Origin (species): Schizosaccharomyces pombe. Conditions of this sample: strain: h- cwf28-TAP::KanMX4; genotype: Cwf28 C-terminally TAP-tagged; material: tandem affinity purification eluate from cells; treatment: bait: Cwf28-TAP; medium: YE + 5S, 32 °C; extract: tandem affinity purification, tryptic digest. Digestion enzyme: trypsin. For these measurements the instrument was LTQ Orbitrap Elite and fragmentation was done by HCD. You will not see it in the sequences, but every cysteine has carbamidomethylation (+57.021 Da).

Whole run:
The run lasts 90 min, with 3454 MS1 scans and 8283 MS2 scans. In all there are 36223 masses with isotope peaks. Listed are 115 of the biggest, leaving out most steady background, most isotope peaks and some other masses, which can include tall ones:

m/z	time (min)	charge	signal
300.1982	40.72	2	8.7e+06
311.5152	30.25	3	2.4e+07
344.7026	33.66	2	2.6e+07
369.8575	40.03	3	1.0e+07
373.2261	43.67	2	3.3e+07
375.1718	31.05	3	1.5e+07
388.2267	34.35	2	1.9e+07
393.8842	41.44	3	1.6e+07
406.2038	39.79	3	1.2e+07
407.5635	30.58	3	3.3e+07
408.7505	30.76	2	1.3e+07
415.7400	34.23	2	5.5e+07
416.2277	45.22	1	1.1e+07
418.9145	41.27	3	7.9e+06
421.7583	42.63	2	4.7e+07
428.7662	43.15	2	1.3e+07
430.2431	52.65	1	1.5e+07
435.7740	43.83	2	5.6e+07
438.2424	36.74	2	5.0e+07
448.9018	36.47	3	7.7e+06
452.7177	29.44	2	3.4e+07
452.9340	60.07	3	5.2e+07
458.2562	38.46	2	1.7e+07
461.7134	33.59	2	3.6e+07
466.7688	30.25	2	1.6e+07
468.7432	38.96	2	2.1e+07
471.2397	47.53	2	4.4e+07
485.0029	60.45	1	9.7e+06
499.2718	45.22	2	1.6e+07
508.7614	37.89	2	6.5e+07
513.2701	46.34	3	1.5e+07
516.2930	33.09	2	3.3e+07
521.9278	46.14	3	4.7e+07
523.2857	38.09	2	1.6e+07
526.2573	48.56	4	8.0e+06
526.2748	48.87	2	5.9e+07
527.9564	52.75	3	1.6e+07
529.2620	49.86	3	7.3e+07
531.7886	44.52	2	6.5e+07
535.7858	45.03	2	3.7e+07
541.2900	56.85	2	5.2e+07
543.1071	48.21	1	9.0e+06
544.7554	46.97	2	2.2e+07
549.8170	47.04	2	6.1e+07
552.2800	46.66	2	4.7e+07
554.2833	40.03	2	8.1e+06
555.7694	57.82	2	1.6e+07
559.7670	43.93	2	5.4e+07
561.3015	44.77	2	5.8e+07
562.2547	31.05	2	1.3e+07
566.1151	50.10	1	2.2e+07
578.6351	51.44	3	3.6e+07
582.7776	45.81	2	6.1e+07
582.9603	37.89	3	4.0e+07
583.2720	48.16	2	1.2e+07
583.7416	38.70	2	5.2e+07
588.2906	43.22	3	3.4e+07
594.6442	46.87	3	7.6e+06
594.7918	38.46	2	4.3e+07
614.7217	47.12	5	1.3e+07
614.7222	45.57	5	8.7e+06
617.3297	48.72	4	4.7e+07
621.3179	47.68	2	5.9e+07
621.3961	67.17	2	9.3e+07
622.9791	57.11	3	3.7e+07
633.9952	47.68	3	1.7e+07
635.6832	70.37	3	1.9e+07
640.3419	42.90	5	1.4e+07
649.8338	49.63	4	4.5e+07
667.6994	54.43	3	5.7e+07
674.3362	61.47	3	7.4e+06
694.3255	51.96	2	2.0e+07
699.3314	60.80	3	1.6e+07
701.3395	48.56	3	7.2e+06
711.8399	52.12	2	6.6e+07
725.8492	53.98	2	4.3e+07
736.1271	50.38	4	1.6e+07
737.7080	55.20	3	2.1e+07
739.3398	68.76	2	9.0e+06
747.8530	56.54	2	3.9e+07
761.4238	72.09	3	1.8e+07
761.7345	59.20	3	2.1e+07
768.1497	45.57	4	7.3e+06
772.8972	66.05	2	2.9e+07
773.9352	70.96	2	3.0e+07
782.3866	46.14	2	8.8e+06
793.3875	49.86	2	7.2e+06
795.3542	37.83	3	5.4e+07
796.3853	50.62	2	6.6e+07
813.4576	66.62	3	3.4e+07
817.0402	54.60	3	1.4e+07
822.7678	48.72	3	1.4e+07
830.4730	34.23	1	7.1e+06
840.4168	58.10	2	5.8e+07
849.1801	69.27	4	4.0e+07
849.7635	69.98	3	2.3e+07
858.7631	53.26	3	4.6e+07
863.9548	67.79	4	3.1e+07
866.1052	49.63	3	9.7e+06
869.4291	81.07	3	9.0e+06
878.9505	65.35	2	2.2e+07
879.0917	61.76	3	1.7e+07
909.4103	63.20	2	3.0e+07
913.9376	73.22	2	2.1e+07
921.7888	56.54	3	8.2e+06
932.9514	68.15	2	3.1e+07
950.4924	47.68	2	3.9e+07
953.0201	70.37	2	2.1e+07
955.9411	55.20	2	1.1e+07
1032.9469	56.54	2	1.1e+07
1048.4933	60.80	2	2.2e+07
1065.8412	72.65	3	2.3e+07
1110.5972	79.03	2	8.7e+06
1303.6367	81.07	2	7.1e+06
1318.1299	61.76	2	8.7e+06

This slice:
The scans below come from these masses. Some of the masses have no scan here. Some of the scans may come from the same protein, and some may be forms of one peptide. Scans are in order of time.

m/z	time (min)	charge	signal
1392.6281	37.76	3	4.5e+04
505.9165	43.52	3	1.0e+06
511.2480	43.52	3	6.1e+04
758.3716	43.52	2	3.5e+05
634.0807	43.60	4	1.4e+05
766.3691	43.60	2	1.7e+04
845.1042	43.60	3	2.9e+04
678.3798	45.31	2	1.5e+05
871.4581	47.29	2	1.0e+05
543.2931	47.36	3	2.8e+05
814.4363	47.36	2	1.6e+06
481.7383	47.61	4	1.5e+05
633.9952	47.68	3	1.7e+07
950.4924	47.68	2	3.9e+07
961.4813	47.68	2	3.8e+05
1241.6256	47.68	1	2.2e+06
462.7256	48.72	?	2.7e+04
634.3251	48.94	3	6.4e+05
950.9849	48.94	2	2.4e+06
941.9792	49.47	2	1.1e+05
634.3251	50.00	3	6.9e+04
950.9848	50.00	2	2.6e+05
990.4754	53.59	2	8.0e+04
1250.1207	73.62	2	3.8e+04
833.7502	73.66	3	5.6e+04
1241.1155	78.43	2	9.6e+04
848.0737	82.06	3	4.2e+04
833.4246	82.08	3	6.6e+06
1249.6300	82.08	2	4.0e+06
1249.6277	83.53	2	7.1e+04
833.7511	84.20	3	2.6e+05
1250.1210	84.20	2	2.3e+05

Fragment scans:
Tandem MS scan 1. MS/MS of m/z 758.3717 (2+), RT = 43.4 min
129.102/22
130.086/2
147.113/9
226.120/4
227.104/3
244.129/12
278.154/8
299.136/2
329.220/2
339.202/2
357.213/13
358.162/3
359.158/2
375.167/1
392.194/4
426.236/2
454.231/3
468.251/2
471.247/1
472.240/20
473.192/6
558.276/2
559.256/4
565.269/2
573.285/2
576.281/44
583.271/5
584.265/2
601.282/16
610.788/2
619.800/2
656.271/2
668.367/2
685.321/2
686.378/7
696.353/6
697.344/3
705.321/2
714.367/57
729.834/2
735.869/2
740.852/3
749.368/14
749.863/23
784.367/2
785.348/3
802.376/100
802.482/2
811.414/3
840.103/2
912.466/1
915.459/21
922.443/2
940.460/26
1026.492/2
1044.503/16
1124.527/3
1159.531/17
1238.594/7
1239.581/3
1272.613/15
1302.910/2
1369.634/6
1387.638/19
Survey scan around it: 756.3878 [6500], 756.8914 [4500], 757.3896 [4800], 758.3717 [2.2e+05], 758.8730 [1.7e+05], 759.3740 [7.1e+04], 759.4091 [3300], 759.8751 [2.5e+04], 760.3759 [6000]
Top candidate: KDIDELPEPSNMK
Confidence in the match: 0.99
Labelled peaks:
* 129.102 = y1-H2O
* 130.086 = y1-NH3
* 147.113 = y1
* 226.120 = b2-H2O
* 227.104 = b2-NH3
* 244.129 = b2
* 278.154 = y2
* 299.136 = internal-PSN
* 329.220 = a3
* 339.202 = b3-H2O
* 357.213 = b3
* 358.162 = internal-IDE
* 375.167 = y3-NH3
* 392.194 = y3
* 454.231 = b4-H2O
* 471.247 = internal-IDEL
* 472.240 = b4
* 558.276 = y5-H2O
* 559.256 = y5-NH3
* 573.285 = a5
* 576.281 = y5
* 583.271 = b5-H2O
* 601.282 = b5
* 610.788 = b11-H2O^2
* 619.800 = b11^2
* 656.271 = internal-PEPSNM
* 685.321 = b12^2
* 696.353 = b6-H2O
* 697.344 = b6-NH3
* 705.321 = y6
* 714.367 = b6
* 749.368 = precursor-H2O^2
* 749.863 = precursor-NH3^2
* 784.367 = y7-H2O
* 785.348 = y7-NH3
* 802.376 = y7
* 811.414 = b7
* 912.466 = a8
* 915.459 = y8
* 922.443 = b8-H2O
* 940.460 = b8
* 1026.492 = y9-H2O
* 1044.503 = y9
* 1159.531 = y10
* 1238.594 = b11
* 1272.613 = y11
* 1369.634 = b12
* 1387.638 = y12

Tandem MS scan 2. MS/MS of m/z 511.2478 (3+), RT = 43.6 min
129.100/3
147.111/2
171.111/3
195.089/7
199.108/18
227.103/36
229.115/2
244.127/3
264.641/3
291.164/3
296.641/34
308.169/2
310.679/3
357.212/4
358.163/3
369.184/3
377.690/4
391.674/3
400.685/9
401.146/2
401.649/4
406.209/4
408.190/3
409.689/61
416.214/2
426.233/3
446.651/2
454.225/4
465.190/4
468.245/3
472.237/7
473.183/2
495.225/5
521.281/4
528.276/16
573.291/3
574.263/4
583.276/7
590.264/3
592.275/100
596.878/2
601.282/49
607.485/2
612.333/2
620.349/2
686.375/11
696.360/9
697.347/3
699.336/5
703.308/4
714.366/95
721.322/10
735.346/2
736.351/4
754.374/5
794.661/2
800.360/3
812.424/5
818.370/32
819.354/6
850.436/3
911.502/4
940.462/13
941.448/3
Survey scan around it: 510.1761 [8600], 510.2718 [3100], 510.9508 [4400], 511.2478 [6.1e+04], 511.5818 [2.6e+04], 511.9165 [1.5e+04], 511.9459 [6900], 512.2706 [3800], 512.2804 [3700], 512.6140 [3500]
Compared with scan 1, the neutral mass is about 15.99 Da heavier. The peaks in common include that scan's b2, b3, b4, b5, b6, b8 and y1. Moved by the same mass: that scan's y3 to 408.190, y5 to 592.275, y6 to 721.322, y7 to 818.370.
Top candidate: KDIDELPEPSNM(ox)K
Confidence in the match: 0.99
Labelled peaks:
* 129.100 = y1-H2O
* 147.111 = y1
* 227.103 = b2-NH3
* 244.127 = b2
* 264.641 = y5-CH4SO^2
* 296.641 = y5^2
* 357.212 = b3
* 358.163 = internal-IDE
* 377.690 = y7-CH4SO^2
* 400.685 = y7-H2O^2
* 406.209 = b7^2
* 408.190 = y3
* 409.689 = y7^2
* 454.225 = b4-H2O
* 472.237 = b4
* 495.225 = y4
* 528.276 = y5-CH4SO
* 573.291 = a5
* 574.263 = y5-H2O
* 583.276 = b5-H2O
* 592.275 = y5
* 601.282 = b5
* 686.375 = a6
* 696.360 = b6-H2O
* 703.308 = y6-H2O
* 714.366 = b6
* 721.322 = y6
* 754.374 = y7-CH4SO
* 800.360 = y7-H2O
* 818.370 = y7
* 940.462 = b8

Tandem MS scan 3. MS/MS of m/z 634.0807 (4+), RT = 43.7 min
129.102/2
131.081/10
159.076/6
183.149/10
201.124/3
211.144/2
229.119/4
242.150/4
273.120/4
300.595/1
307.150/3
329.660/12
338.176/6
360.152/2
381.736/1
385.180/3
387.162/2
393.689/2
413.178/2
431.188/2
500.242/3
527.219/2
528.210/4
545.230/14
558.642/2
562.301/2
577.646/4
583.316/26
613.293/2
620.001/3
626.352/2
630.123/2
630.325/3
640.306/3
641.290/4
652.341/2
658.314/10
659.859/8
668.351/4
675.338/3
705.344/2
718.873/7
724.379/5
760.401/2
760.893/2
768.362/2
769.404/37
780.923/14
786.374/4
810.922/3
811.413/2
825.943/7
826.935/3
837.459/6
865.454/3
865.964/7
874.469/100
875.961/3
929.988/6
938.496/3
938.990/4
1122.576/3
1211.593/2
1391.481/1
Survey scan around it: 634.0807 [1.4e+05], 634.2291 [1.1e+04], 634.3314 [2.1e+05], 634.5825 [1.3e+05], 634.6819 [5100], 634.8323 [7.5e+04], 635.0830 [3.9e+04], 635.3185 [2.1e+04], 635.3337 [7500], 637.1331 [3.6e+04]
Top candidate: SANSANLQPITTNVVNEKDAYRK
Confidence in the match: 0.99
Labelled peaks:
* 129.102 = y1-H2O
* 131.081 = a2
* 159.076 = b2
* 183.149 = internal-PI-CO
* 211.144 = internal-PI
* 242.150 = internal-LQ
* 273.120 = b3
* 360.152 = b4
* 387.162 = internal-NSAN
* 413.178 = b5-H2O
* 431.188 = b5
* 527.219 = b6-H2O
* 528.210 = b6-NH3
* 545.230 = b6
* 583.316 = y15^3
* 626.352 = internal-PITTNV
* 640.306 = b7-H2O
* 641.290 = b7-NH3
* 652.341 = y5
* 658.314 = b7
* 668.351 = y11^2
* 718.873 = y12^2
* 760.401 = y13-H2O^2
* 760.893 = y13-NH3^2
* 768.362 = b8-H2O
* 769.404 = y13^2
* 786.374 = b8
* 825.943 = y14^2
* 865.454 = y15-H2O^2
* 865.964 = y15-NH3^2
* 874.469 = y15^2
* 929.988 = y16-NH3^2
* 938.496 = y16^2
* 938.990 = y16^2 13C
* 1122.576 = y9

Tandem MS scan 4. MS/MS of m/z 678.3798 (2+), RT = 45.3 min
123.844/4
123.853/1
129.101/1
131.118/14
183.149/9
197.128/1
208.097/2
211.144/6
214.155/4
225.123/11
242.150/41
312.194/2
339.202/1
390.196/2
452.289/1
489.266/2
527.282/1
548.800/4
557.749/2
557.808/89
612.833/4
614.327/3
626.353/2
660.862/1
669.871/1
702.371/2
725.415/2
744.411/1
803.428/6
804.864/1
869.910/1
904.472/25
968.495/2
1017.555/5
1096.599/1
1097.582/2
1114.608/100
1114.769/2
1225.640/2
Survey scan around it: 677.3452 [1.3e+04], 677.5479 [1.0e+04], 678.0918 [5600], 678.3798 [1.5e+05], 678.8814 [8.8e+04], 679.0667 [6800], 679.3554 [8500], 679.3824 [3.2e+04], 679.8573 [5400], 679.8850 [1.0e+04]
Top candidate: LQPITTNVVNEK
Confidence in the match: 0.99
Labelled peaks:
* 129.101 = y1-H2O
* 183.149 = internal-PI-CO
* 211.144 = internal-PI
* 214.155 = a2
* 225.123 = b2-NH3
* 242.150 = b2
* 312.194 = internal-PIT
* 339.202 = b3
* 390.196 = y3
* 452.289 = b4
* 489.266 = y4
* 527.282 = internal-PITTN
* 548.800 = y10-H2O^2
* 557.808 = y10^2
* 612.833 = y11-H2O^2
* 626.353 = internal-PITTNV
* 669.871 = precursor-NH3^2
* 702.371 = y6
* 803.428 = y7
* 904.472 = y8
* 1017.555 = y9
* 1096.599 = y10-H2O
* 1097.582 = y10-NH3
* 1114.608 = y10
* 1225.640 = y11-NH3

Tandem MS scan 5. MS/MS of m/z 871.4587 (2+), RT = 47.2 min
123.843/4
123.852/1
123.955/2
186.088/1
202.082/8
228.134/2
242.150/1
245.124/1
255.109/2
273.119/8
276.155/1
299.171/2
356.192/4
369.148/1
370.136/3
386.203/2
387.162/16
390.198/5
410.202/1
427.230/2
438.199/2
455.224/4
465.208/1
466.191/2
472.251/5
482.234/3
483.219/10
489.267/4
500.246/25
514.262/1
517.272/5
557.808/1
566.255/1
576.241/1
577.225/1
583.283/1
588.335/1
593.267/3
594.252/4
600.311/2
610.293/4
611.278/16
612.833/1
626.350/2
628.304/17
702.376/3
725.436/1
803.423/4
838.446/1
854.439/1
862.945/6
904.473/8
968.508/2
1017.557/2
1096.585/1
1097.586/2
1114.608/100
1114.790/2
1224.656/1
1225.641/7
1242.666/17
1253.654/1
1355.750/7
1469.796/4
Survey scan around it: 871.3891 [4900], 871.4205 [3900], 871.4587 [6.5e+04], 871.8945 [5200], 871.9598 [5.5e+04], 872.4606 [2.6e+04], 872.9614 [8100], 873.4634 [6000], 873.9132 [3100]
Relative to scan 4, this peptide measures about 386.16 Da heavier. The peaks in common include scan 4's y3, y4, y6, y7, y8, y9, y10 and y10^2. Moved by the same mass: that scan's b2 to 628.304 (b6 here), b4 to 838.446 (b8 here).
Top candidate: NSANLQPITTNVVNEK
Confidence in the match: 0.99
Labelled peaks:
* 186.088 = internal-AN
* 202.082 = b2
* 228.134 = internal-NL
* 242.150 = internal-LQ
* 245.124 = a3
* 255.109 = b3-H2O
* 273.119 = b3
* 276.155 = y2
* 299.171 = internal-ANL
* 356.192 = internal-NLQ
* 369.148 = b4-H2O
* 370.136 = b4-NH3
* 386.203 = internal-SANL
* 387.162 = b4
* 390.198 = y3
* 427.230 = internal-ANLQ
* 472.251 = a5
* 482.234 = b5-H2O
* 483.219 = b5-NH3
* 489.267 = y4
* 500.246 = b5
* 557.808 = y10^2
* 588.335 = y5
* 600.311 = a6
* 610.293 = b6-H2O
* 611.278 = b6-NH3
* 612.833 = y11-H2O^2
* 626.350 = internal-PITTNV
* 628.304 = b6
* 702.376 = y6
* 803.423 = y7
* 838.446 = b8
* 862.945 = precursor-NH3^2
* 904.473 = y8
* 1017.557 = y9
* 1097.586 = y10-NH3
* 1114.608 = y10
* 1224.656 = y11-H2O
* 1225.641 = y11-NH3
* 1242.666 = y11
* 1253.654 = b12
* 1355.750 = y12
* 1469.796 = y13

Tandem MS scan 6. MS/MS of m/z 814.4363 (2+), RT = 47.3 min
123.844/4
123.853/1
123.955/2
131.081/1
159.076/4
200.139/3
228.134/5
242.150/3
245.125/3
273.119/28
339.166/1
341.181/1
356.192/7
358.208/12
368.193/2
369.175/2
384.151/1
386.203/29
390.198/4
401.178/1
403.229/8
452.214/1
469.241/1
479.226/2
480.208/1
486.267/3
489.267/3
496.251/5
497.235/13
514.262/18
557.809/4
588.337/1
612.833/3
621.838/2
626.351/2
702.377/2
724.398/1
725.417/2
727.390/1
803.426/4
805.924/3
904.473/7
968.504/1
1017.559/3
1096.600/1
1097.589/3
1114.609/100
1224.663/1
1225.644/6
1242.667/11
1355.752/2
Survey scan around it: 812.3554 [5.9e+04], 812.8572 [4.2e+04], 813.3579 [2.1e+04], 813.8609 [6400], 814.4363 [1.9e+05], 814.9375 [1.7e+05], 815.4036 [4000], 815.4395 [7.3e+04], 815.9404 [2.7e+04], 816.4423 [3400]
Against scan 5, this peptide measures about 114.04 Da lighter. The peaks in common include scan 5's y6, y7, y8, y9, y10, y10^2, y11 and y12. Shifted by that mass: that scan's b3 to 159.076 (b2 here), b4 to 273.119 (b3 here), b5 to 386.203 (b4 here), b6 to 514.262 (b5 here), b8 to 724.398 (b7 here).
Top candidate: SANLQPITTNVVNEK
Confidence in the match: 0.99
Labelled peaks:
* 131.081 = a2
* 159.076 = b2
* 200.139 = internal-NL-CO
* 228.134 = internal-NL
* 242.150 = internal-LQ
* 245.125 = a3
* 273.119 = b3
* 356.192 = internal-NLQ
* 358.208 = a4
* 368.193 = b4-H2O
* 369.175 = b4-NH3
* 386.203 = b4
* 390.198 = y3
* 486.267 = a5
* 489.267 = y4
* 496.251 = b5-H2O
* 497.235 = b5-NH3
* 514.262 = b5
* 557.809 = y10^2
* 588.337 = y5
* 612.833 = y11-H2O^2
* 621.838 = y11^2
* 626.351 = internal-PITTNV
* 702.377 = y6
* 724.398 = b7
* 803.426 = y7
* 805.924 = precursor-NH3^2
* 904.473 = y8
* 1017.559 = y9
* 1096.600 = y10-H2O
* 1097.589 = y10-NH3
* 1114.609 = y10
* 1224.663 = y11-H2O
* 1225.644 = y11-NH3
* 1242.667 = y11
* 1355.752 = y12

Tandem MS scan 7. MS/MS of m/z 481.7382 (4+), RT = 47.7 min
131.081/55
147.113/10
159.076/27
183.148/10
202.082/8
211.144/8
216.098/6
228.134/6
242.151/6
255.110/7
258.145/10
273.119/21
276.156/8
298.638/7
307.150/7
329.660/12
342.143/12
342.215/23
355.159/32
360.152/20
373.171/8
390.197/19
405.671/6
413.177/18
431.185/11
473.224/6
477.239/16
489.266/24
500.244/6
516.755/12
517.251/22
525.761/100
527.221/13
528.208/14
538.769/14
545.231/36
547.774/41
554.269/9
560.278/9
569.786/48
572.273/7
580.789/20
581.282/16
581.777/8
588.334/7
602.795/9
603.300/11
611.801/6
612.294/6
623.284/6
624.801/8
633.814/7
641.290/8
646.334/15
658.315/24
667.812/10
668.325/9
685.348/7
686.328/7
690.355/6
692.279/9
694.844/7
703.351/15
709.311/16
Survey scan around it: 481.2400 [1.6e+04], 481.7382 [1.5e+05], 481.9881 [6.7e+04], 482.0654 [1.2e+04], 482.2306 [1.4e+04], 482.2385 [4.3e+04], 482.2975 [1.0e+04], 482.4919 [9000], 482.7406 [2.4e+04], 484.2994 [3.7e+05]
Top candidate: no peptide assigned

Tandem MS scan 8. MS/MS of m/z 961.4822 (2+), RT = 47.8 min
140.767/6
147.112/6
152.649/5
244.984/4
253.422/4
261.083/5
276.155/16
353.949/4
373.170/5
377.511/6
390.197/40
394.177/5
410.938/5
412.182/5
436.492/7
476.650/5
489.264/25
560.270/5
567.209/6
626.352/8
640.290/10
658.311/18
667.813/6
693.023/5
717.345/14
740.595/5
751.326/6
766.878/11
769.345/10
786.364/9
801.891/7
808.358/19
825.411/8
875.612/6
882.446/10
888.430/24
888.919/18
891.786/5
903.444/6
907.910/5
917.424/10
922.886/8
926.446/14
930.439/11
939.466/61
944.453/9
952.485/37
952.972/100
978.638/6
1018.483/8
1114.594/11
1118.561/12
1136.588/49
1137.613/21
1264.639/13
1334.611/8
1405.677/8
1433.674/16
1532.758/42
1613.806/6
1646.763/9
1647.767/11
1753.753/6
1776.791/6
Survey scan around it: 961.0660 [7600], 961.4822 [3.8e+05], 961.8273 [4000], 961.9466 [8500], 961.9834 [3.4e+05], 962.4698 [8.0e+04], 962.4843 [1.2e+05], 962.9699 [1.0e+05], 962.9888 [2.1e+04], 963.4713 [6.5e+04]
Top candidate: none found

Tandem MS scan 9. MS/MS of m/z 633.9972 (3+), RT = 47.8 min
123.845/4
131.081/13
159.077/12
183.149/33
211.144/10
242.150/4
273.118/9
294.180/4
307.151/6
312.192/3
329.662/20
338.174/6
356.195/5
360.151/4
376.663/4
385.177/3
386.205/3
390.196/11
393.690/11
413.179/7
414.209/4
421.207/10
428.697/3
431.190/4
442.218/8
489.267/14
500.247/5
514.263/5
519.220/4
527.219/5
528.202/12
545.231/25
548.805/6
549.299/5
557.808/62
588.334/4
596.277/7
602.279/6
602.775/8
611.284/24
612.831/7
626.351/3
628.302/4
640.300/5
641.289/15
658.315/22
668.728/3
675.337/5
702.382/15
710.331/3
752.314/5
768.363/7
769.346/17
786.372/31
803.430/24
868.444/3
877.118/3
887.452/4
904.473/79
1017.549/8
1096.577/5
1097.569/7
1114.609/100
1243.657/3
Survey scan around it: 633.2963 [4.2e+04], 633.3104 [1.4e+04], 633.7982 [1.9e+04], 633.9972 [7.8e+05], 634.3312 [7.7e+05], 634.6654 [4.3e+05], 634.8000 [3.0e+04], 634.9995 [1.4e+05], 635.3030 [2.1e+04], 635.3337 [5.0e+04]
Relative to scan 5, this peptide measures about 158.07 Da heavier. Shared peaks include scan 5's y4, y5, y6, y7, y8, y9, y10 and y10^2. Shifted by that mass: that scan's b2 to 360.151 (b4 here), b3 to 431.190 (b5 here), b4 to 545.231 (b6 here), b5 to 658.315 (b7 here), b6 to 786.372 (b8 here).
Top candidate: SANSANLQPITTNVVNEK
Confidence in the match: 0.99
Labelled peaks:
* 131.081 = a2
* 159.077 = b2
* 183.149 = internal-PI-CO
* 211.144 = internal-PI
* 242.150 = internal-LQ
* 273.118 = b3
* 294.180 = internal-PIT-H2O
* 312.192 = internal-PIT
* 356.195 = internal-NLQ
* 360.151 = b4
* 386.205 = internal-SANL
* 390.196 = y3
* 413.179 = b5-H2O
* 431.190 = b5
* 489.267 = y4
* 527.219 = b6-H2O
* 528.202 = b6-NH3
* 545.231 = b6
* 548.805 = y10-H2O^2
* 549.299 = y10-NH3^2
* 557.808 = y10^2
* 588.334 = y5
* 612.831 = y11-H2O^2
* 626.351 = internal-PITTNV
* 640.300 = b7-H2O
* 641.289 = b7-NH3
* 658.315 = b7
* 702.382 = y6
* 768.363 = b8-H2O
* 769.346 = b8-NH3
* 786.372 = b8
* 803.430 = y7
* 887.452 = y8-NH3
* 904.473 = y8
* 1017.549 = y9
* 1097.569 = b11
* 1114.609 = y10

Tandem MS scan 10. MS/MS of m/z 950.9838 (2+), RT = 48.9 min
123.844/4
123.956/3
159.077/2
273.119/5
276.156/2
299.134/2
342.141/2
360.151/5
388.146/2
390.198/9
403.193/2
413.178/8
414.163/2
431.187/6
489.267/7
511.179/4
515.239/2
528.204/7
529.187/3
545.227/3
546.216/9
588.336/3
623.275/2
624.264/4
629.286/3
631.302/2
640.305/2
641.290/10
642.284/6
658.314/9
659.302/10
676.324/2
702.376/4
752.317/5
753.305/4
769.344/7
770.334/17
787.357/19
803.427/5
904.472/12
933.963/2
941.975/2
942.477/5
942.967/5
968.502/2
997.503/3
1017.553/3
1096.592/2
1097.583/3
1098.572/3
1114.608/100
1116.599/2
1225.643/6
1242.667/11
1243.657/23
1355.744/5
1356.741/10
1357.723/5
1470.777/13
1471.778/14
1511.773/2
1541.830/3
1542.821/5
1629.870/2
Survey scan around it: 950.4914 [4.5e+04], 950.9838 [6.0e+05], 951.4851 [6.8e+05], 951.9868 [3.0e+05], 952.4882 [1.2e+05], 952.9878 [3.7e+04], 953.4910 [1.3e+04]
Relative to scan 9, the neutral mass is about 0.98 Da heavier. The peaks in common include scan 9's y3, y4, y5, y6, y7, y8, y9 and y10. Shifted by that mass: scan 9's b8 to 787.357.
Top candidate: SANSANLQ(deam)PITTNVVNEK
Confidence in the match: 0.55
Close rivals: SANSAN(deam)LQPITTNVVNEK (prob. 0.45)
Positional isomers that this scan does not fully resolve.
Labelled peaks (first sequence):
* 159.077 = b2
* 273.119 = b3
* 276.156 = y2
* 342.141 = b4-H2O
* 360.151 = b4
* 390.198 = y3
* 403.193 = a5
* 413.178 = b5-H2O
* 414.163 = b5-NH3
* 431.187 = b5
* 489.267 = y4
* 528.204 = b6-NH3
* 545.227 = b6
* 588.336 = y5
* 640.305 = b7-H2O
* 641.290 = b7-NH3
* 658.314 = b7
* 702.376 = y6
* 769.344 = b8-H2O
* 770.334 = b8-NH3
* 787.357 = b8
* 803.427 = y7
* 904.472 = y8
* 941.975 = precursor-H2O^2
* 942.477 = precursor-NH3^2
* 997.503 = b10
* 1017.553 = y9
* 1096.592 = y10-H2O
* 1097.583 = y10-NH3
* 1114.608 = y10
* 1225.643 = y11-H2O
* 1243.657 = y11
* 1356.741 = y12
* 1470.777 = y13
* 1471.778 = y13 13C
* 1511.773 = b15
* 1541.830 = y14
* 1542.821 = y14 13C

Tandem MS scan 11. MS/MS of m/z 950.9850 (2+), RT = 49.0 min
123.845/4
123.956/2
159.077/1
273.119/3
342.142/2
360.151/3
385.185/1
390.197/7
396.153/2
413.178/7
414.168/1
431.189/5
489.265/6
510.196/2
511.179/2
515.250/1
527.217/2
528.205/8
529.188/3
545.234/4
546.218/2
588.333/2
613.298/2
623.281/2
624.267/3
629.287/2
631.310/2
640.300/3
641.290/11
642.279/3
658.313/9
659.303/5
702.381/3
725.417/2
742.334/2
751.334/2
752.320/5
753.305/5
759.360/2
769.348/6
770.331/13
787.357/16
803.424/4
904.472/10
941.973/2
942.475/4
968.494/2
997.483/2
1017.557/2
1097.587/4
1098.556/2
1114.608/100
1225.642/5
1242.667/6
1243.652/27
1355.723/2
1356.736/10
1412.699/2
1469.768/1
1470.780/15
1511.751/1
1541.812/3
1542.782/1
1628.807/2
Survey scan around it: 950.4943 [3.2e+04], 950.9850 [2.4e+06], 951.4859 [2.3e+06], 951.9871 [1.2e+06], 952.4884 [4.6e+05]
Relative to scan 9, the neutral mass is about 0.99 Da heavier. Recurring here: that scan's y3, y4, y5, y6, y7, y8, y9 and y10. Shifted by that mass: that scan's b8 to 787.357.
Top candidate: SANSANLQ(deam)PITTNVVNEK
Confidence in the match: 0.99
Labelled peaks:
* 159.077 = b2
* 273.119 = b3
* 342.142 = b4-H2O
* 360.151 = b4
* 390.197 = y3
* 413.178 = b5-H2O
* 431.189 = b5
* 489.265 = y4
* 527.217 = b6-H2O
* 528.205 = b6-NH3
* 545.234 = b6
* 588.333 = y5
* 640.300 = b7-H2O
* 641.290 = b7-NH3
* 658.313 = b7
* 702.381 = y6
* 759.360 = a8
* 769.348 = b8-H2O
* 770.331 = b8-NH3
* 787.357 = b8
* 803.424 = y7
* 904.472 = y8
* 941.973 = precursor-H2O^2
* 942.475 = precursor-NH3^2
* 1017.557 = y9
* 1097.587 = y10-NH3
* 1114.608 = y10
* 1225.642 = y11-H2O
* 1243.652 = y11
* 1356.736 = y12
* 1412.699 = b14
* 1470.780 = y13
* 1541.812 = y14

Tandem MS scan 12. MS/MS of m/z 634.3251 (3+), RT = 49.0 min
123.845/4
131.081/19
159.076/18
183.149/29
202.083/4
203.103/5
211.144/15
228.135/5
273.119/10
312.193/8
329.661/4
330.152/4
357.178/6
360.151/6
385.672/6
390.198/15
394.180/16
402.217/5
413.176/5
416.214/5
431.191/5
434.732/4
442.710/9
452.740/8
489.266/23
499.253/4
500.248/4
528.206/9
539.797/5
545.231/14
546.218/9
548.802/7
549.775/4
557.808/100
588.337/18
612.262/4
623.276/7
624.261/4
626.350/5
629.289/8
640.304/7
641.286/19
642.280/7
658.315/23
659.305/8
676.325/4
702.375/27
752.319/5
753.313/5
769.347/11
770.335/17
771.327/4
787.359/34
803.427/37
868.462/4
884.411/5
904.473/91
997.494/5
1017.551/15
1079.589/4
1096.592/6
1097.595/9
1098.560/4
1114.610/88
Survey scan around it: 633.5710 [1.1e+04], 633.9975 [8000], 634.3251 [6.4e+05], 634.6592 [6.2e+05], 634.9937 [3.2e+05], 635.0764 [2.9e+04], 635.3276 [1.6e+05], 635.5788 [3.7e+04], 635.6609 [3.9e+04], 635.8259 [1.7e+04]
Same neutral mass as scan 11, in a different charge state and at about the same time. Recurring here: that scan's y3, y4, y5, y6, y7, y8, y9 and y10.
Top candidate: SANSANLQ(deam)PITTNVVNEK
Confidence in the match: 0.95
Labelled peaks:
* 131.081 = a2
* 159.076 = b2
* 183.149 = internal-PI-CO
* 202.083 = internal-NS
* 203.103 = internal-TT
* 211.144 = internal-PI
* 228.135 = internal-NL
* 273.119 = b3
* 312.193 = internal-PIT
* 357.178 = internal-NLQ(deam)
* 360.151 = b4
* 390.198 = y3
* 402.217 = y7^2
* 413.176 = b5-H2O
* 416.214 = internal-TTNV
* 431.191 = b5
* 452.740 = y8^2
* 489.266 = y4
* 528.206 = b6-NH3
* 545.231 = b6
* 548.802 = y10-H2O^2
* 557.808 = y10^2
* 588.337 = y5
* 626.350 = internal-PITTNV
* 640.304 = b7-H2O
* 641.286 = b7-NH3
* 658.315 = b7
* 702.375 = y6
* 769.347 = b8-H2O
* 770.335 = b8-NH3
* 787.359 = b8
* 803.427 = y7
* 884.411 = b9
* 904.473 = y8
* 997.494 = b10
* 1017.551 = y9
* 1096.592 = y10-H2O
* 1114.610 = y10

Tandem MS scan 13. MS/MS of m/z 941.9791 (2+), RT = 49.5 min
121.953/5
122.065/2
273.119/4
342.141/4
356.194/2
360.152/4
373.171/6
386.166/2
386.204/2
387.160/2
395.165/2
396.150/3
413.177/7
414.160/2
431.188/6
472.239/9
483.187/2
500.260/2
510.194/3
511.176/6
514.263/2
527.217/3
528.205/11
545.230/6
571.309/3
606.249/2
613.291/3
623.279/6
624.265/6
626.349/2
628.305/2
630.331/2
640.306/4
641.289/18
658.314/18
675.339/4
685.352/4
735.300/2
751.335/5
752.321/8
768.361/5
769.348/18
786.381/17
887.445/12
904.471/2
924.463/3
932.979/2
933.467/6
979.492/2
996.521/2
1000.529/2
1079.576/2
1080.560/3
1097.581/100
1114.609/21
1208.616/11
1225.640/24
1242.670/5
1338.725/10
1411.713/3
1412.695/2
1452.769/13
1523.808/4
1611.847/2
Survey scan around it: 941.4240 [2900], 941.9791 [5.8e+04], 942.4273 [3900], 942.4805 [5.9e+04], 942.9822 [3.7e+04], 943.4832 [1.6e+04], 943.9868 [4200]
Against scan 9, this peptide measures about 17.03 Da lighter. The peaks in common include scan 9's b3, b4, b5, b6 and b7. Shifted by that mass: that scan's y3 to 373.171, y4 to 472.239, y5 to 571.309, y6 to 685.352, y8 to 887.445.
Top candidate: SANSANLQPITTNVVN(-nh3)EK
Confidence in the match: 0.75
Labelled peaks:
* 273.119 = b3
* 342.141 = b4-H2O
* 356.194 = internal-NLQ
* 360.152 = b4
* 373.171 = y3
* 386.204 = internal-SANL
* 387.160 = internal-NSAN
* 413.177 = b5-H2O
* 414.160 = b5-NH3
* 431.188 = b5
* 472.239 = y4
* 527.217 = b6-H2O
* 528.205 = b6-NH3
* 545.230 = b6
* 571.309 = y5
* 626.349 = internal-PITTNV
* 640.306 = b7-H2O
* 641.289 = b7-NH3
* 658.314 = b7
* 685.352 = y6
* 768.361 = b8-H2O
* 769.348 = b8-NH3
* 887.445 = y8
* 932.979 = precursor-H2O^2
* 933.467 = precursor-NH3^2
* 979.492 = b10-NH3
* 1000.529 = y9
* 1079.576 = y10-H2O
* 1080.560 = y10-NH3
* 1097.581 = y10
* 1208.616 = y11-NH3
* 1225.640 = y11
* 1338.725 = y12
* 1411.713 = b14
* 1452.769 = y13
* 1523.808 = y14

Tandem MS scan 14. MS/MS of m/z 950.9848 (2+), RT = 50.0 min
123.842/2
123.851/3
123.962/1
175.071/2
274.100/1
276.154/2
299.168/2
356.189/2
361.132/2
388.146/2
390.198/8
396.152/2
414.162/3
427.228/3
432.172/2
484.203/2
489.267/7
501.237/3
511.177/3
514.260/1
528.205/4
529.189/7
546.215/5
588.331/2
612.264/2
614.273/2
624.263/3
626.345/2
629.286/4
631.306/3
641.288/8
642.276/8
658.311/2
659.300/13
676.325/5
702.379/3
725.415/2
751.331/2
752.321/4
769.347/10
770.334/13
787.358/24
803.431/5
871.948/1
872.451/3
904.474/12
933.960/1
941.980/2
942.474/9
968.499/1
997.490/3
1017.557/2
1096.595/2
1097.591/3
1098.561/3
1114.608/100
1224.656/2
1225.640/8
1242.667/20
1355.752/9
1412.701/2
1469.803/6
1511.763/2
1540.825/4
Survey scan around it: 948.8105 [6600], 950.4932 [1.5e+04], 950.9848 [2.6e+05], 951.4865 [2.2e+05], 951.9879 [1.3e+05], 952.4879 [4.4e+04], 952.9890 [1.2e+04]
Same precursor as scan 11. A modification may sit on another residue here, which would move the fragments between the two sites. The peaks in common include scan 11's y3, y4, y5, y6, y7, y8, y9 and y10.
Top candidate: SAN(deam)SANLQPITTNVVNEK
Confidence in the match: 0.98
Labelled peaks:
* 274.100 = b3
* 276.154 = y2
* 361.132 = b4
* 388.146 = internal-N(deam)SAN
* 390.198 = y3
* 414.162 = b5-H2O
* 427.228 = internal-ANLQ
* 432.172 = b5
* 489.267 = y4
* 528.205 = b6-H2O
* 529.189 = b6-NH3
* 546.215 = b6
* 588.331 = y5
* 631.306 = a7
* 641.288 = b7-H2O
* 642.276 = b7-NH3
* 659.300 = b7
* 702.379 = y6
* 769.347 = b8-H2O
* 770.334 = b8-NH3
* 787.358 = b8
* 803.431 = y7
* 871.948 = y16^2
* 872.451 = y16^2 13C
* 904.474 = y8
* 941.980 = precursor-H2O^2
* 942.474 = precursor-NH3^2
* 997.490 = b10
* 1017.557 = y9
* 1096.595 = y10-H2O
* 1097.591 = y10-NH3
* 1114.608 = y10
* 1224.656 = y11-H2O
* 1225.640 = y11-NH3
* 1242.667 = y11
* 1355.752 = y12
* 1412.701 = b14
* 1469.803 = y13
* 1511.763 = b15
* 1540.825 = y14

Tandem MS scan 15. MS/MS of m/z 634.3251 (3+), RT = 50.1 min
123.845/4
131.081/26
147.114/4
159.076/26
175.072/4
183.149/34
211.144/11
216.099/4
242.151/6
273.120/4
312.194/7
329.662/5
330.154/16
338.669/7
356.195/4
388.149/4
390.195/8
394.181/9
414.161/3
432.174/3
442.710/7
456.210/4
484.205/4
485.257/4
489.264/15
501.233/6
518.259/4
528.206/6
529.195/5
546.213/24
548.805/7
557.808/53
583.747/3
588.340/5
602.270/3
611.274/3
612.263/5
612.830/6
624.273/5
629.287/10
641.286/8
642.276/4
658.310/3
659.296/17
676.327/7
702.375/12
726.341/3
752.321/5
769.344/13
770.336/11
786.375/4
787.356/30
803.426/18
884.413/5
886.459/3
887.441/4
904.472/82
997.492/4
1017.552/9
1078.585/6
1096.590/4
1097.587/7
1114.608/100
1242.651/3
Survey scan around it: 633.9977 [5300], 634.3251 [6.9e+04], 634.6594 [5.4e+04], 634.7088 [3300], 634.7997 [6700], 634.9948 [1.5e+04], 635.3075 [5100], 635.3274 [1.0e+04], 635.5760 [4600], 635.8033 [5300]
Same precursor as scan 12. A modification may sit on another residue here, which would move the fragments between the two sites. Recurring here: that scan's y4, y5, y6, y7, y8, y9, y10 and y10^2.
Top candidate: SAN(deam)SANLQPITTNVVNEK
Confidence in the match: 0.80
Labelled peaks:
* 131.081 = a2
* 147.114 = y1
* 159.076 = b2
* 183.149 = internal-PI-CO
* 211.144 = internal-PI
* 216.099 = internal-TN
* 242.151 = internal-LQ
* 273.120 = internal-SAN
* 356.195 = internal-NLQ
* 390.195 = y3
* 414.161 = b5-H2O
* 432.174 = b5
* 489.264 = y4
* 528.206 = b6-H2O
* 529.195 = b6-NH3
* 546.213 = b6
* 548.805 = y10-H2O^2
* 557.808 = y10^2
* 588.340 = y5
* 612.830 = y11-H2O^2
* 641.286 = b7-H2O
* 642.276 = b7-NH3
* 659.296 = b7
* 702.375 = y6
* 769.344 = b8-H2O
* 770.336 = b8-NH3
* 787.356 = b8
* 803.426 = y7
* 884.413 = b9
* 886.459 = y8-H2O
* 887.441 = y8-NH3
* 904.472 = y8
* 997.492 = b10
* 1017.552 = y9
* 1096.590 = y10-H2O
* 1097.587 = y10-NH3
* 1114.608 = y10
* 1242.651 = y11

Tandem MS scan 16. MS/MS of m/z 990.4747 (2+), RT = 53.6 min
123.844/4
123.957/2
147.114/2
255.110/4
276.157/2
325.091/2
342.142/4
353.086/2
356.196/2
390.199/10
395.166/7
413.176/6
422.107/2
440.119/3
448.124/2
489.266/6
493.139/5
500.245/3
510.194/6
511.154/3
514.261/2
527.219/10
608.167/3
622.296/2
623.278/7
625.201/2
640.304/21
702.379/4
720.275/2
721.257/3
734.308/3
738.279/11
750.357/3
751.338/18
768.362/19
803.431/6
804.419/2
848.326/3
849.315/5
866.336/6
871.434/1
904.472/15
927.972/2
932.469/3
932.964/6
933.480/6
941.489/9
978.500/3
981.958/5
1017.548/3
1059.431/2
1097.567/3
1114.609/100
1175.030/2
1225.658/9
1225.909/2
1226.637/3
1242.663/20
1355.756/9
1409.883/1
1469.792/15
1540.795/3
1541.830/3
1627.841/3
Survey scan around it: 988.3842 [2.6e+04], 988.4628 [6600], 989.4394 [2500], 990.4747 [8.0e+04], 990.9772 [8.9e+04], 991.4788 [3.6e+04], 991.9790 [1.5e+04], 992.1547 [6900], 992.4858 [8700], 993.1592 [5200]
Compared with scan 9, this peptide measures about 79.97 Da heavier. The peaks in common include that scan's y3, y4, y6, y7, y8, y9 and y10. Shifted by that mass: scan 9's b3 to 353.086, b4 to 440.119, b5 to 511.154, b6 to 625.201, b7 to 738.279.
Top candidate: S(ph)ANSANLQPITTNVVNEK
Confidence in the match: 0.98
Labelled peaks:
* 147.114 = y1
* 255.110 = b3-H3PO4
* 276.157 = y2
* 325.091 = a3
* 342.142 = b4-H3PO4
* 353.086 = b3
* 390.199 = y3
* 413.176 = b5-H3PO4
* 422.107 = b4-H2O
* 440.119 = b4
* 489.266 = y4
* 493.139 = b5-H2O
* 511.154 = b5
* 527.219 = b6-H3PO4
* 608.167 = b6-NH3
* 625.201 = b6
* 640.304 = b7-H3PO4
* 702.379 = y6
* 720.275 = b7-H2O
* 721.257 = b7-NH3
* 738.279 = b7
* 768.362 = b8-H3PO4
* 803.431 = y7
* 848.326 = b8-H2O
* 849.315 = b8-NH3
* 866.336 = b8
* 904.472 = y8
* 941.489 = precursor-H3PO4^2
* 978.500 = b10-H3PO4
* 981.958 = precursor-NH3^2
* 1017.548 = y9
* 1059.431 = b10-NH3
* 1097.567 = y10-NH3
* 1114.609 = y10
* 1225.658 = y11-NH3
* 1242.663 = y11
* 1355.756 = y12
* 1469.792 = y13
* 1627.841 = y15

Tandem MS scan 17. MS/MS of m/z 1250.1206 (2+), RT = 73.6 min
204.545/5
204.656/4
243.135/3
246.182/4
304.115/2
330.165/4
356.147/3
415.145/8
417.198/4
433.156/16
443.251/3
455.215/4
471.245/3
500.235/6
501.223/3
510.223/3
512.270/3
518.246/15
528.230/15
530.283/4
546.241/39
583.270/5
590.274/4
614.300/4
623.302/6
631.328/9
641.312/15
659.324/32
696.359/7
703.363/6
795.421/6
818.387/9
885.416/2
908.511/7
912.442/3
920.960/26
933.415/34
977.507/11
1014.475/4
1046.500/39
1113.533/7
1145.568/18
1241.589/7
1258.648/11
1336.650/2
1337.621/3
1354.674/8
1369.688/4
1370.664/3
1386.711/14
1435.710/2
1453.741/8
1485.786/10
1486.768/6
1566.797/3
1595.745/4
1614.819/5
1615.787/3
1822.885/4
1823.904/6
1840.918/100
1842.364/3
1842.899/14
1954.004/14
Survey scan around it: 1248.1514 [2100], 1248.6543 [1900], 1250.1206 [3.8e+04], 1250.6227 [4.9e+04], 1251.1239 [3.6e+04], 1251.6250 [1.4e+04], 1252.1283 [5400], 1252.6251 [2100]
Top candidate: ESTDILPEEVQLVLN(deam)DLNDDVK
Confidence in the match: 0.99
Labelled peaks:
* 246.182 = y2
* 304.115 = internal-STD
* 330.165 = internal-TDI
* 356.147 = internal-PEE
* 415.145 = b4-H2O
* 417.198 = internal-STDI
* 433.156 = b4
* 443.251 = internal-TDIL
* 455.215 = internal-PEEV
* 518.246 = a5
* 528.230 = b5-H2O
* 546.241 = b5
* 583.270 = internal-PEEVQ
* 590.274 = y5
* 631.328 = a6
* 641.312 = b6-H2O
* 659.324 = b6
* 696.359 = internal-PEEVQL
* 703.363 = y6
* 818.387 = y7
* 885.416 = b8
* 912.442 = y16-NH3^2
* 920.960 = y16^2
* 933.415 = y8
* 977.507 = y17^2
* 1046.500 = y9
* 1113.533 = b10
* 1145.568 = y10
* 1241.589 = b11
* 1258.648 = y11
* 1336.650 = b12-H2O
* 1354.674 = b12
* 1369.688 = y12-NH3
* 1386.711 = y12
* 1453.741 = b13
* 1485.786 = y13
* 1614.819 = y14
* 1823.904 = y16-NH3
* 1840.918 = y16
* 1954.004 = y17

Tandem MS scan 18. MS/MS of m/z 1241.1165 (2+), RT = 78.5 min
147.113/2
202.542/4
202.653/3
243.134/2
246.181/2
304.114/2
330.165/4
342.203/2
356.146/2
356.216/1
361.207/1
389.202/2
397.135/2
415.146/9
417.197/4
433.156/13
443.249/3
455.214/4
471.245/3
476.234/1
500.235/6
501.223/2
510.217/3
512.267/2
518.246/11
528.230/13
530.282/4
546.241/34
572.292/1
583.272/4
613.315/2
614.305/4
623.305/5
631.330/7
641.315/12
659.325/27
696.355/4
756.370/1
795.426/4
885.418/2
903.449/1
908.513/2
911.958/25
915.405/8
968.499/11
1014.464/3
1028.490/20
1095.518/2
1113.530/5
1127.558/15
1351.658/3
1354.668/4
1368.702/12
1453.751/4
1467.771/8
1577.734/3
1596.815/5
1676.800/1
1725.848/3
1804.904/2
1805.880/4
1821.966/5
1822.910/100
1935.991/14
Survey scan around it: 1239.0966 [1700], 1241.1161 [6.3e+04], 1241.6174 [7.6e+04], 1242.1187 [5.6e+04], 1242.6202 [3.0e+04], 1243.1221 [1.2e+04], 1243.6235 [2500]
Top candidate: ESTDILPEEVQLVLN(-nh3)DLNDDVK
Confidence in the match: 0.35
Close rivals: ESTDILPEEVQLVLNDLN(-nh3)DDVK (prob. 0.35)
Positional isomers that this scan does not fully resolve.
Labelled peaks (first sequence):
* 147.113 = y1
* 246.181 = y2
* 304.114 = internal-STD
* 330.165 = internal-TDI
* 342.203 = internal-DIL
* 356.146 = internal-PEE
* 361.207 = y3
* 415.146 = b4-H2O
* 417.197 = internal-STDI
* 433.156 = b4
* 443.249 = internal-TDIL
* 455.214 = internal-PEEV
* 476.234 = y4
* 518.246 = a5
* 528.230 = b5-H2O
* 546.241 = b5
* 583.272 = internal-PEEVQ
* 631.330 = a6
* 641.315 = b6-H2O
* 659.325 = b6
* 696.355 = internal-PEEVQL
* 756.370 = b7
* 885.418 = b8
* 903.449 = y16-NH3^2
* 911.958 = y16^2
* 915.405 = y8
* 968.499 = y17^2
* 1014.464 = b9
* 1028.490 = y9
* 1095.518 = b10-H2O
* 1113.530 = b10
* 1127.558 = y10
* 1354.668 = b12
* 1368.702 = y12
* 1453.751 = b13
* 1467.771 = y13
* 1596.815 = y14
* 1725.848 = y15
* 1804.904 = y16-H2O
* 1805.880 = y16-NH3
* 1822.910 = y16
* 1935.991 = y17

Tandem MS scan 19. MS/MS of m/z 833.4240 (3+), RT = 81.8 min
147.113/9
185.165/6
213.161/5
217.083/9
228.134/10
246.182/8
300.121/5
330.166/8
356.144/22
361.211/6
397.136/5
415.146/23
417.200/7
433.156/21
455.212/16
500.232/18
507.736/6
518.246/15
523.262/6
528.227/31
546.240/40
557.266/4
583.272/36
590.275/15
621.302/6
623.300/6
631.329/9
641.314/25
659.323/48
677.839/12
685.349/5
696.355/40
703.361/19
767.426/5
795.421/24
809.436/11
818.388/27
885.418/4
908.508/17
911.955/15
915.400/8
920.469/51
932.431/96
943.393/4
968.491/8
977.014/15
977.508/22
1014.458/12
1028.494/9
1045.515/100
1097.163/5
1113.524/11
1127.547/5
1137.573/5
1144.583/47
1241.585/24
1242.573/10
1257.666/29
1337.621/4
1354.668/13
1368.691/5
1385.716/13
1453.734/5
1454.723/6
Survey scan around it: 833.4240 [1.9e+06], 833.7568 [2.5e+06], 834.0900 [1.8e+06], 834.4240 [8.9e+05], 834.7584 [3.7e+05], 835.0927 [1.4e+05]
Against scan 17, the neutral mass is about 0.98 Da lighter. The peaks in common include that scan's b10, b11, b12, b13, y2, y5, y6 and y7. Moved by the same mass: scan 17's y8 to 932.431, y9 to 1045.515, y10 to 1144.583, y11 to 1257.666, y12 to 1385.716.
Top candidate: ESTDILPEEVQLVLNDLNDDVK
Confidence in the match: 0.98
Labelled peaks:
* 147.113 = y1
* 185.165 = internal-LV-CO
* 213.161 = internal-LV
* 217.083 = b2
* 228.134 = internal-VQ
* 246.182 = y2
* 300.121 = b3-H2O
* 330.166 = internal-TDI
* 356.144 = internal-PEE
* 361.211 = y3
* 415.146 = b4-H2O
* 417.200 = internal-STDI
* 433.156 = b4
* 455.212 = internal-PEEV
* 518.246 = a5
* 523.262 = y9^2
* 528.227 = b5-H2O
* 546.240 = b5
* 583.272 = internal-PEEVQ
* 590.275 = y5
* 631.329 = a6
* 641.314 = b6-H2O
* 659.323 = b6
* 685.349 = y6-H2O
* 696.355 = internal-PEEVQL
* 703.361 = y6
* 818.388 = y7
* 885.418 = b8
* 911.955 = y16-NH3^2
* 915.400 = y8-NH3
* 920.469 = y16^2
* 932.431 = y8
* 968.491 = y17-NH3^2
* 977.014 = y17^2
* 977.508 = y17^2 13C
* 1014.458 = b9
* 1028.494 = y9-NH3
* 1045.515 = y9
* 1113.524 = b10
* 1127.547 = y10-NH3
* 1144.583 = y10
* 1241.585 = b11
* 1257.666 = y11
* 1354.668 = b12
* 1368.691 = y12-NH3
* 1385.716 = y12
* 1453.734 = b13

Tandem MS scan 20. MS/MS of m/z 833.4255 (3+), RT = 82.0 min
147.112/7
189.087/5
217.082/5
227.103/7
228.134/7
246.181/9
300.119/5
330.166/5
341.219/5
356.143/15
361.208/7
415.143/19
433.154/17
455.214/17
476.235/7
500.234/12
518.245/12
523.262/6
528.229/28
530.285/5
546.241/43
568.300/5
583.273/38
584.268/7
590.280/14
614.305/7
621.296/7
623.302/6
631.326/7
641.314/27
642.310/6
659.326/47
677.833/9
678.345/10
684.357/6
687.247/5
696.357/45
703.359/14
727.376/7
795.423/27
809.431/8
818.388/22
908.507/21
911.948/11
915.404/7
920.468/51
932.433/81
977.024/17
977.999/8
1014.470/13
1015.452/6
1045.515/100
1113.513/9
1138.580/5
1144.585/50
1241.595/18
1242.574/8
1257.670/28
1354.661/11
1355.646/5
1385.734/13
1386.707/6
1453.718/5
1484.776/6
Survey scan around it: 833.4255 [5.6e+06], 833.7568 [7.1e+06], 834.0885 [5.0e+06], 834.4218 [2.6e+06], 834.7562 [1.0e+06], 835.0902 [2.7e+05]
Same precursor as scan 19 and at about the same time. Recurring here: that scan's y8, y9, y9^2, y10, y11, y12, y16^2 and y17^2.
Top candidate: ESTDILPEEVQLVLNDLNDDVK
Confidence in the match: 0.99
Labelled peaks:
* 147.112 = y1
* 189.087 = a2
* 217.082 = b2
* 227.103 = internal-PE
* 228.134 = internal-VQ
* 246.181 = y2
* 300.119 = b3-H2O
* 330.166 = internal-TDI
* 341.219 = internal-VQL
* 356.143 = internal-PEE
* 361.208 = y3
* 415.143 = b4-H2O
* 433.154 = b4
* 455.214 = internal-PEEV
* 476.235 = y4
* 518.245 = a5
* 523.262 = y9^2
* 528.229 = b5-H2O
* 546.241 = b5
* 583.273 = internal-PEEVQ
* 590.280 = y5
* 631.326 = a6
* 641.314 = b6-H2O
* 659.326 = b6
* 684.357 = y12-H2O^2
* 696.357 = internal-PEEVQL
* 703.359 = y6
* 818.388 = y7
* 911.948 = y16-NH3^2
* 915.404 = y8-NH3
* 920.468 = y16^2
* 932.433 = y8
* 977.024 = y17^2
* 1014.470 = b9
* 1045.515 = y9
* 1113.513 = b10
* 1144.585 = y10
* 1241.595 = b11
* 1257.670 = y11
* 1354.661 = b12
* 1385.734 = y12
* 1484.776 = y13

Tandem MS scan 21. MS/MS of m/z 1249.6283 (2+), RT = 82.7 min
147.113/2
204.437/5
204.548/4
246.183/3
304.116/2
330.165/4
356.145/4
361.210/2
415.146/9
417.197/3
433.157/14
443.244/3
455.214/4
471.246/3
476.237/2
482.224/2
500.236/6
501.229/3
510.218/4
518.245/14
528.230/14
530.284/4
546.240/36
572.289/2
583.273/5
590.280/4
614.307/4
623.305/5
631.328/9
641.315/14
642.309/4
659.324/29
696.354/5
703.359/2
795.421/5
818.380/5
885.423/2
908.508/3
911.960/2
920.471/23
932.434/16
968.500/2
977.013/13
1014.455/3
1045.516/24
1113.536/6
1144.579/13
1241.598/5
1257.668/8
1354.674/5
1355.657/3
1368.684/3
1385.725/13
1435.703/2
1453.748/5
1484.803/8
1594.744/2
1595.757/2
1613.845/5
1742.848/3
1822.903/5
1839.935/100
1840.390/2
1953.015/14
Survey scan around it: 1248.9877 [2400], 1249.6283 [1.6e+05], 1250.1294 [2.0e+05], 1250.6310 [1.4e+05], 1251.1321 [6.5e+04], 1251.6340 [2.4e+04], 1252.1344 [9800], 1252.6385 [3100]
The same neutral mass as scan 19, at another charge. Recurring here: that scan's y7, y8, y9, y10, y11, y12, y16^2 and y17^2.
Top candidate: ESTDILPEEVQLVLNDLNDDVK
Confidence in the match: 0.99
Labelled peaks:
* 147.113 = y1
* 246.183 = y2
* 304.116 = internal-STD
* 330.165 = internal-TDI
* 356.145 = internal-PEE
* 361.210 = y3
* 415.146 = b4-H2O
* 417.197 = internal-STDI
* 433.157 = b4
* 455.214 = internal-PEEV
* 476.237 = y4
* 518.245 = a5
* 528.230 = b5-H2O
* 546.240 = b5
* 583.273 = internal-PEEVQ
* 590.280 = y5
* 631.328 = a6
* 641.315 = b6-H2O
* 659.324 = b6
* 696.354 = internal-PEEVQL
* 703.359 = y6
* 818.380 = y7
* 885.423 = b8
* 911.960 = y16-NH3^2
* 920.471 = y16^2
* 932.434 = y8
* 968.500 = y17-NH3^2
* 977.013 = y17^2
* 1014.455 = b9
* 1045.516 = y9
* 1113.536 = b10
* 1144.579 = y10
* 1241.598 = b11
* 1257.668 = y11
* 1354.674 = b12
* 1368.684 = y12-NH3
* 1385.725 = y12
* 1453.748 = b13
* 1484.803 = y13
* 1613.845 = y14
* 1822.903 = y16-NH3
* 1839.935 = y16
* 1953.015 = y17

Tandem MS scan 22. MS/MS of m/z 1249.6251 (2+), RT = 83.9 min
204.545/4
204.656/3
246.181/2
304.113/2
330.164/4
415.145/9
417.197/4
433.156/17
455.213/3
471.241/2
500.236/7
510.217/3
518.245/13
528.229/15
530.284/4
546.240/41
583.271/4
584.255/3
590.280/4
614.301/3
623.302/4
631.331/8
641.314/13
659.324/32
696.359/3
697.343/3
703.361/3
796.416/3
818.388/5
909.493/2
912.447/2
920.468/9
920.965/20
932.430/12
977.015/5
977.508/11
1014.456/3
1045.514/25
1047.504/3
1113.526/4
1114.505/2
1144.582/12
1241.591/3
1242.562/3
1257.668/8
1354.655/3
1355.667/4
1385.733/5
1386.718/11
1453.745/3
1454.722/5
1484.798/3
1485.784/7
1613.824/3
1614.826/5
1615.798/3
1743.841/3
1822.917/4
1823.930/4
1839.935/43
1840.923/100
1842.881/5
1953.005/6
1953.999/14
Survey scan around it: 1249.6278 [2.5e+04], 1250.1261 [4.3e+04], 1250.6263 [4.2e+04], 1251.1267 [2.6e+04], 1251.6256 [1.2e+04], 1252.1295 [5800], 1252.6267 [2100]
The same precursor as scan 21. Shared peaks include scan 21's y11, y12, y13, y14, y16, y16^2, y17 and y17^2.
Top candidate: ESTDILPEEVQLVLNDLNDDVK
Confidence in the match: 0.99
Labelled peaks:
* 246.181 = y2
* 304.113 = internal-STD
* 330.164 = internal-TDI
* 415.145 = b4-H2O
* 417.197 = internal-STDI
* 433.156 = b4
* 455.213 = internal-PEEV
* 518.245 = a5
* 528.229 = b5-H2O
* 546.240 = b5
* 583.271 = internal-PEEVQ
* 590.280 = y5
* 631.331 = a6
* 641.314 = b6-H2O
* 659.324 = b6
* 696.359 = internal-PEEVQL
* 703.361 = y6
* 818.388 = y7
* 920.468 = y16^2
* 932.430 = y8
* 977.015 = y17^2
* 977.508 = y17^2 13C
* 1014.456 = b9
* 1045.514 = y9
* 1113.526 = b10
* 1144.582 = y10
* 1241.591 = b11
* 1257.668 = y11
* 1354.655 = b12
* 1355.667 = b12 13C
* 1385.733 = y12
* 1453.745 = b13
* 1484.798 = y13
* 1613.824 = y14
* 1614.826 = y14 13C
* 1822.917 = y16-NH3
* 1823.930 = y16-NH3 13C
* 1839.935 = y16
* 1953.005 = y17

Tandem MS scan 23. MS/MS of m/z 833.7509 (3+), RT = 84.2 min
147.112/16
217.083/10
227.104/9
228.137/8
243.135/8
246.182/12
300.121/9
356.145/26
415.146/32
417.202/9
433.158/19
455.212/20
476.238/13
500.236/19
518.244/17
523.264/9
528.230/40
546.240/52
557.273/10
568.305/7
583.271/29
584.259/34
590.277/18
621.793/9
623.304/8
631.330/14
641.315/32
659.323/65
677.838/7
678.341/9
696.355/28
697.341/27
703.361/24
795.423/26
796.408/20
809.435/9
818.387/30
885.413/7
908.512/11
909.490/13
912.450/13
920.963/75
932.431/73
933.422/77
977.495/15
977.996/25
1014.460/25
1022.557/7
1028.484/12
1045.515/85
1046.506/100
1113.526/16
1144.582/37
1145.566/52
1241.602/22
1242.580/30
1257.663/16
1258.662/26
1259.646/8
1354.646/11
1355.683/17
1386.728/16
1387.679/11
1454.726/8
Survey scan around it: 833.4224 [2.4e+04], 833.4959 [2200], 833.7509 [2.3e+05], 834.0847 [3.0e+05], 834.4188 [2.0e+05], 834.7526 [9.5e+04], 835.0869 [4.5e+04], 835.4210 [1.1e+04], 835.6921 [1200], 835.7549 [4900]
The same neutral mass as scan 17, at another charge, but 11 min later. A modification may sit on another residue here, which would move the fragments between the two sites. Recurring here: scan 17's b10, y2, y5, y6, y7, y12, y16^2 and y17^2.
Top candidate: ESTDILPEEVQ(deam)LVLNDLNDDVK
Confidence in the match: 0.98
Labelled peaks:
* 147.112 = y1
* 217.083 = b2
* 227.104 = internal-PE
* 243.135 = internal-Q(deam)L
* 246.182 = y2
* 300.121 = b3-H2O
* 356.145 = internal-PEE
* 415.146 = b4-H2O
* 433.158 = b4
* 455.212 = internal-PEEV
* 476.238 = y4
* 518.244 = a5
* 523.264 = y9^2
* 528.230 = b5-H2O
* 546.240 = b5
* 584.259 = internal-PEEVQ(deam)
* 590.277 = y5
* 631.330 = a6
* 641.315 = b6-H2O
* 659.323 = b6
* 697.341 = internal-PEEVQ(deam)L
* 703.361 = y6
* 818.387 = y7
* 885.413 = b8
* 912.450 = y16-NH3^2
* 920.963 = y16^2
* 932.431 = y8
* 977.495 = y17^2
* 977.996 = y17^2 13C
* 1014.460 = b9
* 1028.484 = y9-NH3
* 1045.515 = y9
* 1113.526 = b10
* 1144.582 = y10
* 1242.580 = b11
* 1257.663 = y11
* 1386.728 = y12
* 1454.726 = b13

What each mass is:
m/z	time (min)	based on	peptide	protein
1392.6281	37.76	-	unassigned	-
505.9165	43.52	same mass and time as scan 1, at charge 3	KDIDELPEPSNMK	cwf28
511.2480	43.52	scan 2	KDIDELPEPSNM(ox)K	cwf28
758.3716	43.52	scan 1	KDIDELPEPSNMK	cwf28
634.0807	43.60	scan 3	SANSANLQPITTNVVNEKDAYRK	cwf28
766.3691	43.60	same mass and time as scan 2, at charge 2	KDIDELPEPSNM(ox)K	cwf28
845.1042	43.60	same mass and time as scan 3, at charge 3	SANSANLQPITTNVVNEKDAYRK	cwf28
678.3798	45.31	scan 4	LQPITTNVVNEK	cwf28
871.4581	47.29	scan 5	NSANLQPITTNVVNEK	cwf28
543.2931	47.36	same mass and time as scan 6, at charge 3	SANLQPITTNVVNEK	cwf28
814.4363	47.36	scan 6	SANLQPITTNVVNEK	cwf28
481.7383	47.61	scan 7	unassigned	-
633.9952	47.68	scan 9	SANSANLQPITTNVVNEK	cwf28
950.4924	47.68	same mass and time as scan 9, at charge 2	SANSANLQPITTNVVNEK	cwf28
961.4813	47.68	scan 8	unassigned	-
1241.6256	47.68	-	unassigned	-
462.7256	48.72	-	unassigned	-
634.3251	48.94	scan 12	SANSANLQ(deam)PITTNVVNEK	cwf28
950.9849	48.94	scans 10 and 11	SANSANLQ(deam)PITTNVVNEK	cwf28
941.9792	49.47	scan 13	SANSANLQPITTNVVN(-nh3)EK (uncertain)	cwf28, if the peptide is right
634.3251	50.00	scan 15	SAN(deam)SANLQPITTNVVNEK (uncertain)	cwf28, if the peptide is right
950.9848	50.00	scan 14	SAN(deam)SANLQPITTNVVNEK	cwf28
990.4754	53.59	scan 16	S(ph)ANSANLQPITTNVVNEK	cwf28
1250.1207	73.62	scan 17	ESTDILPEEVQLVLN(deam)DLNDDVK	cwf28
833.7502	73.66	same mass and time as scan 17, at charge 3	ESTDILPEEVQLVLN(deam)DLNDDVK	cwf28
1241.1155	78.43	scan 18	ESTDILPEEVQLVLN(-nh3)DLNDDVK (only a guess)	cwf28, if the peptide is right
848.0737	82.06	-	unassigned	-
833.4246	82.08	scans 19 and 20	ESTDILPEEVQLVLNDLNDDVK	cwf28
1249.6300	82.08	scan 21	ESTDILPEEVQLVLNDLNDDVK	cwf28
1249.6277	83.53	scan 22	ESTDILPEEVQLVLNDLNDDVK	cwf28
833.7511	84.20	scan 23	ESTDILPEEVQ(deam)LVLNDLNDDVK	cwf28
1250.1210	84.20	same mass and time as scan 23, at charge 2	ESTDILPEEVQ(deam)LVLNDLNDDVK	cwf28

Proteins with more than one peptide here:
- Scans 1, 2, 3, 4, 5, 6, 9, 10, 11, 12, 14, 16, 17, 19, 20, 21, 22 and 23: 7 peptides of Pre-mRNA-splicing factor cwf28 (cwf28, O43031). These scans cover residues 130-186 of its 381 residues. Scans 13, 15 and 18 may belong here too.